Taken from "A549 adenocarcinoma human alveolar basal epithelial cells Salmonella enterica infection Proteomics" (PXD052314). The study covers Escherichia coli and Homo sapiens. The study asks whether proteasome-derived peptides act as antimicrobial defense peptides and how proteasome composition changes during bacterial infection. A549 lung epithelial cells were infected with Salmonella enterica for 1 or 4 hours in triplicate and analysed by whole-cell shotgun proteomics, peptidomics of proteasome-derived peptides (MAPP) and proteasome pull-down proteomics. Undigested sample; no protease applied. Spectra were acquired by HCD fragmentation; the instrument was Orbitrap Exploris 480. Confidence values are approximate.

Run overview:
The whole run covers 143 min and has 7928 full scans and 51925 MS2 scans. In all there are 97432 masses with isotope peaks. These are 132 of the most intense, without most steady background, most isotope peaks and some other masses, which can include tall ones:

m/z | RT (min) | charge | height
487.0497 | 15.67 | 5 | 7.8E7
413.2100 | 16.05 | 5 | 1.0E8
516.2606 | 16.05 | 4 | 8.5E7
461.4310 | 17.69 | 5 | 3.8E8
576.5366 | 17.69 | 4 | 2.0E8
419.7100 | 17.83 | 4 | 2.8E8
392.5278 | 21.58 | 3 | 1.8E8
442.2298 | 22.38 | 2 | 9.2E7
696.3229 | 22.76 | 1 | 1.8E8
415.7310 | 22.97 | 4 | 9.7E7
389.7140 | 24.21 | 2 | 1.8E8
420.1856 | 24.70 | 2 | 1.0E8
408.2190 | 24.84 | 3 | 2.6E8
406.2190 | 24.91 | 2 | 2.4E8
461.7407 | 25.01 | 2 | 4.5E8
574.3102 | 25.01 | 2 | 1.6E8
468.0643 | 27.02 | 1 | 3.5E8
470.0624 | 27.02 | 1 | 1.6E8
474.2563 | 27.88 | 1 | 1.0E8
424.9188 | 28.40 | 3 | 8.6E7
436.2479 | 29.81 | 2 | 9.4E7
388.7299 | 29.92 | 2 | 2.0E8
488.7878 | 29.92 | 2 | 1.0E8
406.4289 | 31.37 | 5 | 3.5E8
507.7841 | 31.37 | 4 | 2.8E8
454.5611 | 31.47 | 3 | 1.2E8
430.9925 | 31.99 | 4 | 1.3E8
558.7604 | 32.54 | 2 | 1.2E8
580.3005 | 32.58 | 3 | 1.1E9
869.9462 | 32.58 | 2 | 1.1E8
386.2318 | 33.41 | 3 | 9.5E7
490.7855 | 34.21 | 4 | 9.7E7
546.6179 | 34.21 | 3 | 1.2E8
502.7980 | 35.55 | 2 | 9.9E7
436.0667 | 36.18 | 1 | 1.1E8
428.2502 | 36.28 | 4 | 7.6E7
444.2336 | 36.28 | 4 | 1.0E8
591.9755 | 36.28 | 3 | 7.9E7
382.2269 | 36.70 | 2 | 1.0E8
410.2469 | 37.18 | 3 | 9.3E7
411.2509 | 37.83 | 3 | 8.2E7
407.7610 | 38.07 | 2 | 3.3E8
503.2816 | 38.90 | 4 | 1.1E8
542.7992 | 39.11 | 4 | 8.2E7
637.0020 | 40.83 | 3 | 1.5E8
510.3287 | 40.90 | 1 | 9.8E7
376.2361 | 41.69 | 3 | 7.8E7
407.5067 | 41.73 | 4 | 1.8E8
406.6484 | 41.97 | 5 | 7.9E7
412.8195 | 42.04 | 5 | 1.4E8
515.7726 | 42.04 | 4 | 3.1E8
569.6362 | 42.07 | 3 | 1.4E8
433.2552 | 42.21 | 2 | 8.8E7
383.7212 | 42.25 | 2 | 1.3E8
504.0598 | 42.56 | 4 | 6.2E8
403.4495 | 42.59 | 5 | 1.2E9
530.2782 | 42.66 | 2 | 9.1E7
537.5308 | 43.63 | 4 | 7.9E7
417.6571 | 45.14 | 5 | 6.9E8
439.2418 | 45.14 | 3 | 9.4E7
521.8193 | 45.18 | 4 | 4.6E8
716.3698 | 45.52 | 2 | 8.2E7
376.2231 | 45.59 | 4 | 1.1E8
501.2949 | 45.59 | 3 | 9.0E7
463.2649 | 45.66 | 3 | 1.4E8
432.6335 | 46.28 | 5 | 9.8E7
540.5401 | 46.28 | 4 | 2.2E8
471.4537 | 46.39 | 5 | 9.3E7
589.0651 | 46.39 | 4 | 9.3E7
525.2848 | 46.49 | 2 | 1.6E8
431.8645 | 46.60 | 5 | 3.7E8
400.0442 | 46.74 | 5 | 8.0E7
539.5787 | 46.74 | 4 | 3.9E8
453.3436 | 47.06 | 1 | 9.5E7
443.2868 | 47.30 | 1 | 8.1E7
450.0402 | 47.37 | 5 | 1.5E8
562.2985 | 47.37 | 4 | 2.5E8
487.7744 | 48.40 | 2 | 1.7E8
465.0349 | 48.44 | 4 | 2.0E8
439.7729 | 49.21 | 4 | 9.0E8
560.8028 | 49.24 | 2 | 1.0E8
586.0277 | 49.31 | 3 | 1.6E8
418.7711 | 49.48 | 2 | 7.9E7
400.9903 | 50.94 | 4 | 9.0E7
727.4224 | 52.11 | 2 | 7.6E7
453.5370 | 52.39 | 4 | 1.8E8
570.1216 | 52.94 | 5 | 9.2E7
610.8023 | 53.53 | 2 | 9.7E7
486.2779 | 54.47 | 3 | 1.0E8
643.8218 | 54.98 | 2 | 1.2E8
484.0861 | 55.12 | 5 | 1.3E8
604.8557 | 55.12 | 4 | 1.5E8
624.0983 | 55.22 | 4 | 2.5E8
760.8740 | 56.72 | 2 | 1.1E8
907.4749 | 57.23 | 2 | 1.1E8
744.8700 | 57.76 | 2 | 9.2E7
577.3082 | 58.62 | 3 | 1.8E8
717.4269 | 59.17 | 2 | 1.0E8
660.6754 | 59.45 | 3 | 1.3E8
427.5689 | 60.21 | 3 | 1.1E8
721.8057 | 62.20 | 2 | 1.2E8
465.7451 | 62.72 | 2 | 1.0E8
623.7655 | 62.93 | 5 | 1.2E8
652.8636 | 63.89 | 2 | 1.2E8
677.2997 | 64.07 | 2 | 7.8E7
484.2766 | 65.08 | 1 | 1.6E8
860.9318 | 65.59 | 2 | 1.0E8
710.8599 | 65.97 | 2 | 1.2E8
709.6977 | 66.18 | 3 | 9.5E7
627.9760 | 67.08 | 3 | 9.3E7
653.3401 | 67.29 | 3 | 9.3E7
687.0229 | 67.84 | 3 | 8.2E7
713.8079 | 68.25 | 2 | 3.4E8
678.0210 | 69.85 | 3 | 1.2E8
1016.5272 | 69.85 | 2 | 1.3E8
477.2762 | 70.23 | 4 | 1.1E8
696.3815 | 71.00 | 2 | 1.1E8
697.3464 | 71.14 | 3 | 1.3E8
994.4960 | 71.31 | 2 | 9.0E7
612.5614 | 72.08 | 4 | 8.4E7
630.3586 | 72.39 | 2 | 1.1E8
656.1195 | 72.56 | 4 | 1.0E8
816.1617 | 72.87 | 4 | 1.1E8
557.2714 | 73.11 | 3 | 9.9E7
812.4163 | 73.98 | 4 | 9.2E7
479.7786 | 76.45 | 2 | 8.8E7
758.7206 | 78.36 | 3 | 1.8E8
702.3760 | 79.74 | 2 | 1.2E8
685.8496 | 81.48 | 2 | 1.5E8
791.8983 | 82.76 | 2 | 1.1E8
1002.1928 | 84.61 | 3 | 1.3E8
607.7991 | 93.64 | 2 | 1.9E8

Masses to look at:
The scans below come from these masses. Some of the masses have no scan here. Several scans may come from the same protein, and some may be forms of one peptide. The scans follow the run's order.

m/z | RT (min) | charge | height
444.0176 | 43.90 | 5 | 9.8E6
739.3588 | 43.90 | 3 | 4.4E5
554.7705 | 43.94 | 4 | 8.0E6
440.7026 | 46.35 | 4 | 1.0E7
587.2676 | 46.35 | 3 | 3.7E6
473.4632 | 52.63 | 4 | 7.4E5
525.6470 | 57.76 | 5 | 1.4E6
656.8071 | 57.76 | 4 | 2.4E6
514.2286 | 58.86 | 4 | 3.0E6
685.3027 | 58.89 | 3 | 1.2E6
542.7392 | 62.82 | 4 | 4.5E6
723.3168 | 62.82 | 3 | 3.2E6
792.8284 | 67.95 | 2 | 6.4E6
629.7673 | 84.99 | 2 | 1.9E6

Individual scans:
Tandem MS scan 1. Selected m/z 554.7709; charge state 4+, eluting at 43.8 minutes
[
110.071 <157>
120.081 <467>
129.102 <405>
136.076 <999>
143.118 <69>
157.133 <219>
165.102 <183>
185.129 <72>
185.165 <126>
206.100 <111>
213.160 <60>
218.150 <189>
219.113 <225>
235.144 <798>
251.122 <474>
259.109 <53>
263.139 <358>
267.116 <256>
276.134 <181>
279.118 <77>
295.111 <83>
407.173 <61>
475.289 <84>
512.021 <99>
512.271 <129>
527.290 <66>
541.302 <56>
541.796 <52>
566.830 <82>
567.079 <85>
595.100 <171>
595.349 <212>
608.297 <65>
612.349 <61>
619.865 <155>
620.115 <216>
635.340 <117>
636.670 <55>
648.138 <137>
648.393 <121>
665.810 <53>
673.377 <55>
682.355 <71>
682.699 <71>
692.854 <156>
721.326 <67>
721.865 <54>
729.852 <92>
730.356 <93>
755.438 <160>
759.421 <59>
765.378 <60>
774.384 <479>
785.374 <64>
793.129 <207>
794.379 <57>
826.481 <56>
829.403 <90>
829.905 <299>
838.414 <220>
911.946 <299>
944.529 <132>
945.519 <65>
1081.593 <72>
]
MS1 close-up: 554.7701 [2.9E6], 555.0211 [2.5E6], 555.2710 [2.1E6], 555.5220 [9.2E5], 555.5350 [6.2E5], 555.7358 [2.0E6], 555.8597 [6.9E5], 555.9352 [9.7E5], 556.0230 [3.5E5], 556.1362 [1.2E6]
Ions assigned: 110.071 imm(H); 120.081 imm(F); 136.076 imm(Y); 218.150 y_2+; 235.144 a_2+; 251.122 int(MF-CO); 263.139 b_2+; 267.116 int(YM-CO); 276.134 int(FQ); 279.118 int(MF); 295.111 int(YM); 407.173 int(MFQ); 475.289 y_5+; 541.302 y_10++; 608.297 y_16+++; 612.349 y_6+; 635.340 y_12++; 692.854 y_13++; 759.421 y_7+; 765.378 y_14-H2O++; 774.384 y_14++; 829.403 y_15-H2O++; 829.905 y_15-NH3++; 838.414 y_15++; 911.946 y_16++; 944.529 y_9+; 1081.593 y_10+
Peptide call: VYMFQYDSTHGKFHGTVKA [0.99]

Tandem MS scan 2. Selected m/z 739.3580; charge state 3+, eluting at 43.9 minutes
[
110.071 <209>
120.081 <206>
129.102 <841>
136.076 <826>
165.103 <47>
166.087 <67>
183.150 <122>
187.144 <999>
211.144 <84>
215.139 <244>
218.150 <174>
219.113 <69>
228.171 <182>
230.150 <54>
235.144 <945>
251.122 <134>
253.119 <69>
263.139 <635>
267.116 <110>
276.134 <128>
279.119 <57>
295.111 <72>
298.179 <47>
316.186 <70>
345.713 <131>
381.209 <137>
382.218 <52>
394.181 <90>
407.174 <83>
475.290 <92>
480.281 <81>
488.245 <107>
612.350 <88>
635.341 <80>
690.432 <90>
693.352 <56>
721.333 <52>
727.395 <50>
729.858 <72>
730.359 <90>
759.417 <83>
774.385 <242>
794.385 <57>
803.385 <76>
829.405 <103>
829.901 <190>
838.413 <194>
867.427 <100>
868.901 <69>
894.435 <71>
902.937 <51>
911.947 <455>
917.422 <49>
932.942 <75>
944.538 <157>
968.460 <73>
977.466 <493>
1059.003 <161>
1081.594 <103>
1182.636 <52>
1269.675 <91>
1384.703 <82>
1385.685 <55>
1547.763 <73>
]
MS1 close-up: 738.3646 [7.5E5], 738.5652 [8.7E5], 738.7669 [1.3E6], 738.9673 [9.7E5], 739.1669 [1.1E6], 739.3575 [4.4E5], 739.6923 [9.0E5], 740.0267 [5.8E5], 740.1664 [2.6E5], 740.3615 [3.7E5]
The same neutral mass as scan 1, in a different charge state and at about the same time. The peaks in common include scan 1's y_6+, y_7+, y_9+, y_10+, y_12++, y_14++, y_15++ and y_16++.
Ions assigned: 110.071 imm(H); 120.081 imm(F); 136.076 imm(Y); 218.150 y_2+; 228.171 int(VK); 235.144 a_2+; 251.122 int(MF-CO); 263.139 b_2+; 267.116 int(YM-CO); 276.134 int(FQ); 279.119 int(MF); 295.111 int(YM); 394.181 b_3+; 407.174 int(MFQ); 475.290 y_5+; 612.350 y_6+; 635.341 y_12++; 759.417 y_7+; 774.385 y_14++; 829.405 y_15-H2O++; 829.901 y_15-NH3++; 838.413 y_15++; 902.937 y_16-H2O++; 911.947 y_16++; 944.538 y_9+; 968.460 y_17-H2O++; 977.466 y_17++; 1059.003 y_18++; 1081.594 y_10+; 1182.636 y_11+; 1269.675 y_12+; 1384.703 y_13+; 1547.763 y_14+
Peptide call: VYMFQYDSTHGKFHGTVKA [0.99]

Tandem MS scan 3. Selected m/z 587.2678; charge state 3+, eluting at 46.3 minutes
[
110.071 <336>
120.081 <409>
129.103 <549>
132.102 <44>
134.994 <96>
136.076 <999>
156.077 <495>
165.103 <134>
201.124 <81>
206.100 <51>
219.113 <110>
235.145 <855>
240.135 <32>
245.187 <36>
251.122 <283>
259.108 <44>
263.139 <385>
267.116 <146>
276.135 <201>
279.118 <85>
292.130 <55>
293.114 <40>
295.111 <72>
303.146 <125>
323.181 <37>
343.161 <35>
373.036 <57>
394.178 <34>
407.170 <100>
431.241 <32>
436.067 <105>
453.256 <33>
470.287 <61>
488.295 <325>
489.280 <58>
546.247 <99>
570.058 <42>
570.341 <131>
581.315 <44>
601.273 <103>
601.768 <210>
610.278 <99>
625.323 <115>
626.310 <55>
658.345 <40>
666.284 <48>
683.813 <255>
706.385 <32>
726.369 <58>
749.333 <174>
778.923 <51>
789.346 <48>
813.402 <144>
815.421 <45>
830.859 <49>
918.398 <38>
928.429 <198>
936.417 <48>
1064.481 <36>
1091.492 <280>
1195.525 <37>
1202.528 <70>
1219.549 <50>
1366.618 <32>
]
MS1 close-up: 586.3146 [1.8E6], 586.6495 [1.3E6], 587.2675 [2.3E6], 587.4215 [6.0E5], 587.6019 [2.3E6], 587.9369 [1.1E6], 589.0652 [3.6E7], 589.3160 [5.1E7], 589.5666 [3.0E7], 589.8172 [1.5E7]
Relative to scan 2, this peptide measures about 456.27 Da lighter. Recurring here: that scan's b_2+ and b_3+. Moved by the same mass: scan 2's y_6+ to 156.077 (y_1+ here), y_7+ to 303.146 (y_2+ here), y_10+ to 625.323 (y_5+ here), y_11+ to 726.369 (y_6+ here), y_12+ to 813.402 (y_7+ here).
Ions assigned: 110.071 imm(H); 120.081 imm(F); 136.076 imm(Y); 156.077 y_1+; 235.145 a_2+; 251.122 int(MF-CO); 263.139 b_2+; 267.116 int(YM-CO); 276.135 int(FQ); 279.118 int(MF); 292.130 int(QY); 295.111 int(YM); 303.146 y_2+; 323.181 int(HGK); 394.178 b_3+; 431.241 y_3+; 546.247 y_9++; 601.273 y_10-H2O++; 601.768 y_10-NH3++; 610.278 y_10++; 625.323 y_5+; 683.813 y_11++; 726.369 y_6+; 749.333 y_12++; 813.402 y_7+; 830.859 y_13++; 928.429 y_8+; 1091.492 y_9+; 1202.528 y_10-NH3+; 1219.549 y_10+; 1366.618 y_11+
Peptide call: VYMFQYDSTHGKFH [0.99]

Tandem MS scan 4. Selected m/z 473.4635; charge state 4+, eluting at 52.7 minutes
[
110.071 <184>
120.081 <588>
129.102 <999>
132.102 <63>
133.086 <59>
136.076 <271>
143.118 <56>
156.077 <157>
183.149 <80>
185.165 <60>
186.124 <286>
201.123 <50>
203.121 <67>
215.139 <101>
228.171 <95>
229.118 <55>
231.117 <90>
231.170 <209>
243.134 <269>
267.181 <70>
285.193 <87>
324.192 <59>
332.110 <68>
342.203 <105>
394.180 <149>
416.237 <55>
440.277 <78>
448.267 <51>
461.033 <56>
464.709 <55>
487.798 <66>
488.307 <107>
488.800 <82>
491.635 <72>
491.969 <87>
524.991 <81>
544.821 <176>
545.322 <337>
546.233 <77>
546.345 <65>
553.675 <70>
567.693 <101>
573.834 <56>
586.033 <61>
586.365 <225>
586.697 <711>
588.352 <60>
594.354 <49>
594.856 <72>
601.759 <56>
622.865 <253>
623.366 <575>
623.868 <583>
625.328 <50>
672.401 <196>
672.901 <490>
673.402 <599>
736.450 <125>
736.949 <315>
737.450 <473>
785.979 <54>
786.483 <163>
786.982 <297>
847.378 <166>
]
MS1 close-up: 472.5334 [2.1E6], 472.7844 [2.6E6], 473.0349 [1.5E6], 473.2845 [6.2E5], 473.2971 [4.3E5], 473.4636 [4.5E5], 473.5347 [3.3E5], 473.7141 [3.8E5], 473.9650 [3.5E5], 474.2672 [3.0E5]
Relative to scan 3, the neutral mass is about 131.04 Da heavier. The peaks in common include that scan's y_1+ and y_5+. Shifted by that mass: scan 3's b_2+ to 394.180 (b_3+ here).
Ions assigned: 110.071 imm(H); 120.081 imm(F); 136.076 imm(Y); 156.077 y_1+; 203.121 a_2+; 231.117 b_2+; 394.180 b_3+; 464.709 y_8++; 601.759 y_10-NH3++; 625.328 y_5+
Peptide call: MVYMFQYDSTHGKFH [0.90]

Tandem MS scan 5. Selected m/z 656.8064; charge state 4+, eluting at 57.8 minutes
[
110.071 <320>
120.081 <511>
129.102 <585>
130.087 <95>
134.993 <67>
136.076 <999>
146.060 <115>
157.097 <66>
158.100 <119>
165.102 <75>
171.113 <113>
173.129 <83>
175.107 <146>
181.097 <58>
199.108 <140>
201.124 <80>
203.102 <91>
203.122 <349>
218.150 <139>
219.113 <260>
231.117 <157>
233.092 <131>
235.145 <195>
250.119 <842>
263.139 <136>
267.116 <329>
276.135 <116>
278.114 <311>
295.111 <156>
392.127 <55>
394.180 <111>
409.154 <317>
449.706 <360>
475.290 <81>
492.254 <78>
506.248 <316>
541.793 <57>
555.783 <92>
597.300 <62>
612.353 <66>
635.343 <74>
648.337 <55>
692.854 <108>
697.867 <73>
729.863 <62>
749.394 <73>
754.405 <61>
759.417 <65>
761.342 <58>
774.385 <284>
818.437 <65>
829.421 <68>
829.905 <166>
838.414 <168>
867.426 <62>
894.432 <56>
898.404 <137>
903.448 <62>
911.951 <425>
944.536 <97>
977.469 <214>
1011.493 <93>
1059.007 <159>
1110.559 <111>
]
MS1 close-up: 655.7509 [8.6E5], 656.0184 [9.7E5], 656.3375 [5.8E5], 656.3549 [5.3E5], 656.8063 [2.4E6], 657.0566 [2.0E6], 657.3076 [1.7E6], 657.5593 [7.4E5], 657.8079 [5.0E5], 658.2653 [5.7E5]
Against scan 1, this peptide measures about 408.14 Da heavier. Recurring here: scan 1's y_6+, y_7+, y_9+, y_12++, y_13++, y_14++, y_15++ and y_16++.
Ions assigned: 110.071 imm(H); 120.081 imm(F); 136.076 imm(Y); 201.124 y_2-NH3+; 203.122 int(MV-CO); 218.150 y_2+; 231.117 int(MV); 235.145 int(VY-CO); 250.119 a_2+; 263.139 int(VY); 267.116 int(YM-CO); 276.135 int(FQ); 278.114 b_2+; 295.111 int(YM); 392.127 b_3-NH3+; 394.180 int(YMV); 409.154 b_3+; 475.290 y_5+; 612.353 y_6+; 635.343 y_12++; 692.854 y_13++; 759.417 y_7+; 774.385 y_14++; 829.421 y_15-H2O++; 829.905 y_15-NH3++; 838.414 y_15++; 903.448 y_16-NH3++; 911.951 y_16++; 944.536 y_9+; 977.469 y_17++; 1059.007 y_18++
Peptide call: NYMVYMFQYDSTHGKFHGTVKA [0.99]

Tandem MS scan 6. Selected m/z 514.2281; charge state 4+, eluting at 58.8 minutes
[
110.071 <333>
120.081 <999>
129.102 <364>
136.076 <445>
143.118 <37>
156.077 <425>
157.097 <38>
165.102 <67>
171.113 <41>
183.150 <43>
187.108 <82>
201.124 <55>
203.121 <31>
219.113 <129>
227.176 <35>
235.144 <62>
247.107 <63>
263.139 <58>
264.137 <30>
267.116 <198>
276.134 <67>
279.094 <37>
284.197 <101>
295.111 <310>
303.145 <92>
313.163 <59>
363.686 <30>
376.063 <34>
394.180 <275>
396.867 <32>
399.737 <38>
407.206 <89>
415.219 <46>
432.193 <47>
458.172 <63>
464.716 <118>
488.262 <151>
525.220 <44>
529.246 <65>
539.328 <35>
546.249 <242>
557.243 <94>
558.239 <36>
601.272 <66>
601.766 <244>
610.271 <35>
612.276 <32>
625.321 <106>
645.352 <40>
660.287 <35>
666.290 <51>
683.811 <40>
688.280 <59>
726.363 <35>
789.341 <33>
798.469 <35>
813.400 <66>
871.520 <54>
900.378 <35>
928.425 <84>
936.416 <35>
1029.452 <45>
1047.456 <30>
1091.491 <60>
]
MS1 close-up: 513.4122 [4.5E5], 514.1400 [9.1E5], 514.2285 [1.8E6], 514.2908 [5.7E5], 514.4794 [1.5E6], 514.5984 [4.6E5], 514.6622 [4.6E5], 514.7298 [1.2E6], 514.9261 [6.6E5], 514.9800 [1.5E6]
Relative to scan 4, the neutral mass is about 163.06 Da heavier. The peaks in common include scan 4's y_1+, y_5+ and y_8++. Shifted by that mass: that scan's b_2+ to 394.180 (b_3+ here), b_3+ to 557.243 (b_4+ here).
Ions assigned: 110.071 imm(H); 120.081 imm(F); 136.076 imm(Y); 156.077 y_1+; 235.144 int(VY-CO); 263.139 int(VY); 267.116 a_2+; 276.134 int(FQ); 295.111 b_2+; 303.145 y_2+; 313.163 y_5++; 363.686 y_6++; 394.180 b_3+; 407.206 y_7++; 464.716 y_8++; 488.262 y_4+; 525.220 int(MVYM); 529.246 a_4+; 546.249 y_9++; 557.243 b_4+; 601.272 y_10-H2O++; 601.766 y_10-NH3++; 625.321 y_5+; 660.287 a_5+; 683.811 y_11++; 688.280 b_5+; 726.363 y_6+; 813.400 y_7+; 928.425 y_8+; 1091.491 y_9+
Peptide call: YMVYMFQYDSTHGKFH [0.99]

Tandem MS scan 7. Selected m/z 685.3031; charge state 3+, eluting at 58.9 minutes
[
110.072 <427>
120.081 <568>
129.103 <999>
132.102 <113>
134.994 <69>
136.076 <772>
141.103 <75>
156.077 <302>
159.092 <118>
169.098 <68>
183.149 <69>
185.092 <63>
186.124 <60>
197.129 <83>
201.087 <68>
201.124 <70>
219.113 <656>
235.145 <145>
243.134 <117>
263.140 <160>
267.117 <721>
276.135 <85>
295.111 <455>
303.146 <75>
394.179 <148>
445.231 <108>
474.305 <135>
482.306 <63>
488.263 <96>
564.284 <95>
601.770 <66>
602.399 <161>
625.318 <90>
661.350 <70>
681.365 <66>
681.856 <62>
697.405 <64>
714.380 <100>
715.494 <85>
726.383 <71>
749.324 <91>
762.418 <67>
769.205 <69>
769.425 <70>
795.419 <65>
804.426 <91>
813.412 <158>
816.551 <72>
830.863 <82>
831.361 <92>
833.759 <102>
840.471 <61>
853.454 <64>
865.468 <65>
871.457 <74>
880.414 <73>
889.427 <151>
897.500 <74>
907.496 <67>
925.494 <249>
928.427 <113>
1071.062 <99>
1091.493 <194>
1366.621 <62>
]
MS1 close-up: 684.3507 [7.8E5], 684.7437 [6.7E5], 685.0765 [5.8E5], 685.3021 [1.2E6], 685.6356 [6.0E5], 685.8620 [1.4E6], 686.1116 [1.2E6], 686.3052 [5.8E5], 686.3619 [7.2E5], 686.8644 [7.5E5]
The same neutral mass as scan 6, in a different charge state and at about the same time. Shared peaks include scan 6's b_2+, b_3+, y_1+, y_2+, y_4+, y_5+, y_8+ and y_9+.
Ions assigned: 110.072 imm(H); 120.081 imm(F); 136.076 imm(Y); 156.077 y_1+; 186.124 int(GK); 235.145 int(VY-CO); 263.140 int(VY); 267.117 a_2+; 276.135 int(FQ); 295.111 b_2+; 303.146 y_2+; 394.179 b_3+; 488.263 y_4+; 601.770 y_10-NH3++; 625.318 y_5+; 830.863 y_13++; 831.361 y_13++ 13C; 928.427 y_8+; 1091.493 y_9+; 1366.621 y_11+
Peptide call: YMVYMFQYDSTHGKFH [0.99]

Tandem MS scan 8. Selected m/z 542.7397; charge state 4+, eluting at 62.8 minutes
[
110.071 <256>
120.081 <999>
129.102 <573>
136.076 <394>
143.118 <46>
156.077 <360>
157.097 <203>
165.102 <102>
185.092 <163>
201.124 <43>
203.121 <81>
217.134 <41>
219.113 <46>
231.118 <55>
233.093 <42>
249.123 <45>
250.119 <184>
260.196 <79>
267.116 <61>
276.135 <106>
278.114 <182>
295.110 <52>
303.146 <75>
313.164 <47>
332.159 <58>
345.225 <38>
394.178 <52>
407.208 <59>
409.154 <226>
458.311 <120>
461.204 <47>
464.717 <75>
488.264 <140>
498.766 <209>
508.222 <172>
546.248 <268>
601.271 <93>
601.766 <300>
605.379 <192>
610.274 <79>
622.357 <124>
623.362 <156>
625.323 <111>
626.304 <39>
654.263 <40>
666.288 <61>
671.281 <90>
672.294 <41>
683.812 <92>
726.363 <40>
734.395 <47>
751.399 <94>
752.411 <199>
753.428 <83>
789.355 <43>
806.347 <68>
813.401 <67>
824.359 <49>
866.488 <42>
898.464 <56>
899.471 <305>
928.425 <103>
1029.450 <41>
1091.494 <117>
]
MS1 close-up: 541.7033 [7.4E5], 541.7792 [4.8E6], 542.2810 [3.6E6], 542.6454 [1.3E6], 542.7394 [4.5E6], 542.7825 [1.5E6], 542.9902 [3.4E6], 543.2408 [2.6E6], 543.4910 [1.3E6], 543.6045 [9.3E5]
Relative to scan 7, the neutral mass is about 114.04 Da heavier. Recurring here: scan 7's y_1+, y_2+, y_4+, y_5+, y_8+ and y_9+. Shifted by that mass: scan 7's b_2+ to 409.154 (b_3+ here), b_3+ to 508.222 (b_4+ here).
Ions assigned: 110.071 imm(H); 120.081 imm(F); 136.076 imm(Y); 156.077 y_1+; 203.121 int(MV-CO); 231.118 int(MV); 250.119 a_2+; 267.116 int(YM-CO); 276.135 int(FQ); 278.114 b_2+; 295.110 int(YM); 303.146 y_2+; 313.164 y_5++; 394.178 int(YMV); 407.208 y_7++; 409.154 b_3+; 464.717 y_8++; 488.264 y_4+; 508.222 b_4+; 546.248 y_9++; 601.271 y_10-H2O++; 601.766 y_10-NH3++; 610.274 y_10++; 625.323 y_5+; 654.263 b_5-NH3+; 671.281 b_5+; 683.812 y_11++; 726.363 y_6+; 813.401 y_7+; 928.425 y_8+; 1091.494 y_9+
Peptide call: NYMVYMFQYDSTHGKFH [0.99]
Probable second peptide in the scan: SPFEGGTFKL [z=2] - 185.092 b_2+; 260.196 y_2+; 332.159 b_3+; 461.204 b_4+; 622.357 y_6+; 751.399 y_7+; 898.464 y_8+

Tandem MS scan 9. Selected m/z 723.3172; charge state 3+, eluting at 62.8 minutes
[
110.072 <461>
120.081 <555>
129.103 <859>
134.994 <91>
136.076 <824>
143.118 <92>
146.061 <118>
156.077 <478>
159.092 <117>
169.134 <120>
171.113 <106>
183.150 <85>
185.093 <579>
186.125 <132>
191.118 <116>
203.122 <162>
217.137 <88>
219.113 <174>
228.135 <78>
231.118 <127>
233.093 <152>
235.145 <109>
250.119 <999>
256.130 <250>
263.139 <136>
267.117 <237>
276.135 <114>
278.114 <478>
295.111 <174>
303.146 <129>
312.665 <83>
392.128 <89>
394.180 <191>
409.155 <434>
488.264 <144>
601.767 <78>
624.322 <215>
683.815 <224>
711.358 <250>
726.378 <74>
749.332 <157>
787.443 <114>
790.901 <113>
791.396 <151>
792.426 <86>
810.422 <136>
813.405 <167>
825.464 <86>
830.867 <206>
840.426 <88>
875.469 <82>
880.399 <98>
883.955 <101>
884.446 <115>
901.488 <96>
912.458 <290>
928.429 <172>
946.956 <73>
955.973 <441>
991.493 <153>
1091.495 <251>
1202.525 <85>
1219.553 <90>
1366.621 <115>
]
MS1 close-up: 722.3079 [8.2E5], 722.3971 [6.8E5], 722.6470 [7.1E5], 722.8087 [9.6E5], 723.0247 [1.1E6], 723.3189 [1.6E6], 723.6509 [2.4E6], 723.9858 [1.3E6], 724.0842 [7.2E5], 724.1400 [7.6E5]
Same neutral mass as scan 8, at another charge and at about the same time. The peaks in common include that scan's b_3+, y_1+, y_2+, y_4+, y_7+, y_8+, y_9+ and y_11++.
Ions assigned: 110.072 imm(H); 120.081 imm(F); 136.076 imm(Y); 156.077 y_1+; 186.125 int(GK); 203.122 int(MV-CO); 231.118 int(MV); 235.145 int(VY-CO); 250.119 a_2+; 263.139 int(VY); 267.117 int(YM-CO); 276.135 int(FQ); 278.114 b_2+; 295.111 int(YM); 303.146 y_2+; 392.128 b_3-NH3+; 394.180 int(YMV); 409.155 b_3+; 488.264 y_4+; 601.767 y_10-NH3++; 683.815 y_11++; 749.332 y_12++; 813.405 y_7+; 830.867 y_13++; 880.399 y_14++; 928.429 y_8+; 1091.495 y_9+; 1202.525 y_10-NH3+; 1219.553 y_10+; 1366.621 y_11+
Peptide call: NYMVYMFQYDSTHGKFH [0.99]

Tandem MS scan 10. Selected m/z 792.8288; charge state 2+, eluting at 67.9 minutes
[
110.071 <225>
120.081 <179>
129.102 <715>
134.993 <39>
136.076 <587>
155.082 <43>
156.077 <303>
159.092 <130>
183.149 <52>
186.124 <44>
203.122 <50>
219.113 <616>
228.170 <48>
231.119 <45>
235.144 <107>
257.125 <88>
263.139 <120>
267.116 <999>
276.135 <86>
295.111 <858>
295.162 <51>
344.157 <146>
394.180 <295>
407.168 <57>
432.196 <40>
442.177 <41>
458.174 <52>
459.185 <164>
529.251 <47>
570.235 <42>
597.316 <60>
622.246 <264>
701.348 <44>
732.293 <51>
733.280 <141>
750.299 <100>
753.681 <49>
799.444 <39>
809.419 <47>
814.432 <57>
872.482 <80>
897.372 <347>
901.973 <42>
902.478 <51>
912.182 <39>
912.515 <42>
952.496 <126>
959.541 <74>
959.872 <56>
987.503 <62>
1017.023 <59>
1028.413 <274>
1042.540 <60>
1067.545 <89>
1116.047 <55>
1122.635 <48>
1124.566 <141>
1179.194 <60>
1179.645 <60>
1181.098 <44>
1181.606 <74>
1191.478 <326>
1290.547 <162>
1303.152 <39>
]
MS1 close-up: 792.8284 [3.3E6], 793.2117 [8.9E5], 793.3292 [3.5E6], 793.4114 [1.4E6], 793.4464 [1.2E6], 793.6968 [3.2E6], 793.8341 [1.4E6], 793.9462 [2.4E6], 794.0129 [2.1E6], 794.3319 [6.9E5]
Compared with scan 6, the neutral mass is about 469.24 Da lighter. Recurring here: scan 6's b_2+, b_3+ and y_1+. Shifted by that mass: that scan's y_6+ to 257.125 (y_2+ here), y_7+ to 344.157 (y_3+ here), y_8+ to 459.185 (y_4+ here), y_9+ to 622.246 (y_5+ here).
Ions assigned: 110.071 imm(H); 120.081 imm(F); 136.076 imm(Y); 156.077 y_1+; 235.144 int(VY-CO); 257.125 y_2+; 263.139 int(VY); 267.116 a_2+; 276.135 int(FQ); 295.111 b_2+; 344.157 y_3+; 394.180 b_3+; 442.177 int(YMF); 459.185 y_4+; 570.235 int(YMFQ); 622.246 y_5+; 732.293 y_6-H2O+; 733.280 y_6-NH3+; 750.299 y_6+; 897.372 y_7+; 1028.413 y_8+; 1191.478 y_9+; 1290.547 y_10+
Peptide call: YMVYMFQYDSTH [0.99]

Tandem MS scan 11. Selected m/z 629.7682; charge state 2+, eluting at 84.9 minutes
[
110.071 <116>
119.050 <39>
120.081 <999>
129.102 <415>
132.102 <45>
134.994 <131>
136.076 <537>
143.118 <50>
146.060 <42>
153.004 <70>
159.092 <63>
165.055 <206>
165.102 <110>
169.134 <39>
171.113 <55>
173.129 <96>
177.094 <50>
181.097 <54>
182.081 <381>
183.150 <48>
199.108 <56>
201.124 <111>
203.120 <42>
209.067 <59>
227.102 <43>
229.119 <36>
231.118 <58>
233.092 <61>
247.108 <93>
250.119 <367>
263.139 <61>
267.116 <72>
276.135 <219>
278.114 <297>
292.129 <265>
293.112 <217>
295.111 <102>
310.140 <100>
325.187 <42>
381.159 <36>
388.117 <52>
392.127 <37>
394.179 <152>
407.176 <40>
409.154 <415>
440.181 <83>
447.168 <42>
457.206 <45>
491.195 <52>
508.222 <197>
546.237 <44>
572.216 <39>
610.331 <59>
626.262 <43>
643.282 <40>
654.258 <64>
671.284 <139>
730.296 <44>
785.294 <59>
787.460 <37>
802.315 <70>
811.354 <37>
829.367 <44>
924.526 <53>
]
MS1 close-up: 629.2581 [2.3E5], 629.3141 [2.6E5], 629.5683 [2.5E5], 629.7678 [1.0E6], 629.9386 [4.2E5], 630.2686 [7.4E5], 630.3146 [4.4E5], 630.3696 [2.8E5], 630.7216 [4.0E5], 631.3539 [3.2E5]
Compared with scan 8, the neutral mass is about 909.41 Da lighter. The peaks in common include that scan's b_2+, b_3+, b_4+ and b_5+. Shifted by that mass: scan 8's y_9+ to 182.081 (y_1+ here).
Ions assigned: 120.081 imm(F); 136.076 imm(Y); 182.081 y_1+; 203.120 int(MV-CO); 231.118 int(MV); 250.119 a_2+; 263.139 int(VY); 267.116 int(YM-CO); 276.135 int(FQ); 278.114 b_2+; 292.129 y_2-H2O+; 293.112 y_2-NH3+; 295.111 int(YM); 310.140 y_2+; 381.159 a_3+; 392.127 b_3-NH3+; 394.179 int(YMV); 407.176 int(MFQ); 409.154 b_3+; 440.181 y_3-NH3+; 457.206 y_3+; 491.195 b_4-NH3+; 508.222 b_4+; 654.258 b_5-NH3+; 671.284 b_5+; 785.294 b_6-NH3+
Peptide call: NYMVYMFQY [0.99]

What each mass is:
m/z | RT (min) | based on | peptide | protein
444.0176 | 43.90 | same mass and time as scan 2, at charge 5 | VYMFQYDSTHGKFHGTVKA | GAPDH
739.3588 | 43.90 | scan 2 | VYMFQYDSTHGKFHGTVKA | GAPDH
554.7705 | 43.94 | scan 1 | VYMFQYDSTHGKFHGTVKA | GAPDH
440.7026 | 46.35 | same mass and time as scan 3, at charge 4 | VYMFQYDSTHGKFH | GAPDH
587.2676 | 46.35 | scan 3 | VYMFQYDSTHGKFH | GAPDH
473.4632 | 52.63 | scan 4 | MVYMFQYDSTHGKFH | GAPDH
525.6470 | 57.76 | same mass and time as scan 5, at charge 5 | NYMVYMFQYDSTHGKFHGTVKA | GAPDH
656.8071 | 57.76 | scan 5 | NYMVYMFQYDSTHGKFHGTVKA | GAPDH
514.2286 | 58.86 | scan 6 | YMVYMFQYDSTHGKFH | GAPDH
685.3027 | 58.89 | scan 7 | YMVYMFQYDSTHGKFH | GAPDH
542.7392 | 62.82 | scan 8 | NYMVYMFQYDSTHGKFH | GAPDH
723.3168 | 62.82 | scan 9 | NYMVYMFQYDSTHGKFH | GAPDH
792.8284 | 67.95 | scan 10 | YMVYMFQYDSTH | GAPDH
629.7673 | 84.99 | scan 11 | NYMVYMFQY | GAPDH

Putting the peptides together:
- Scans 1, 2, 3, 4, 5, 6, 7, 8, 9, 10 and 11: 8 peptides of Glyceraldehyde-3-phosphate dehydrogenase (GAPDH, P04406). These scans cover residues 41-62 of its 335 residues.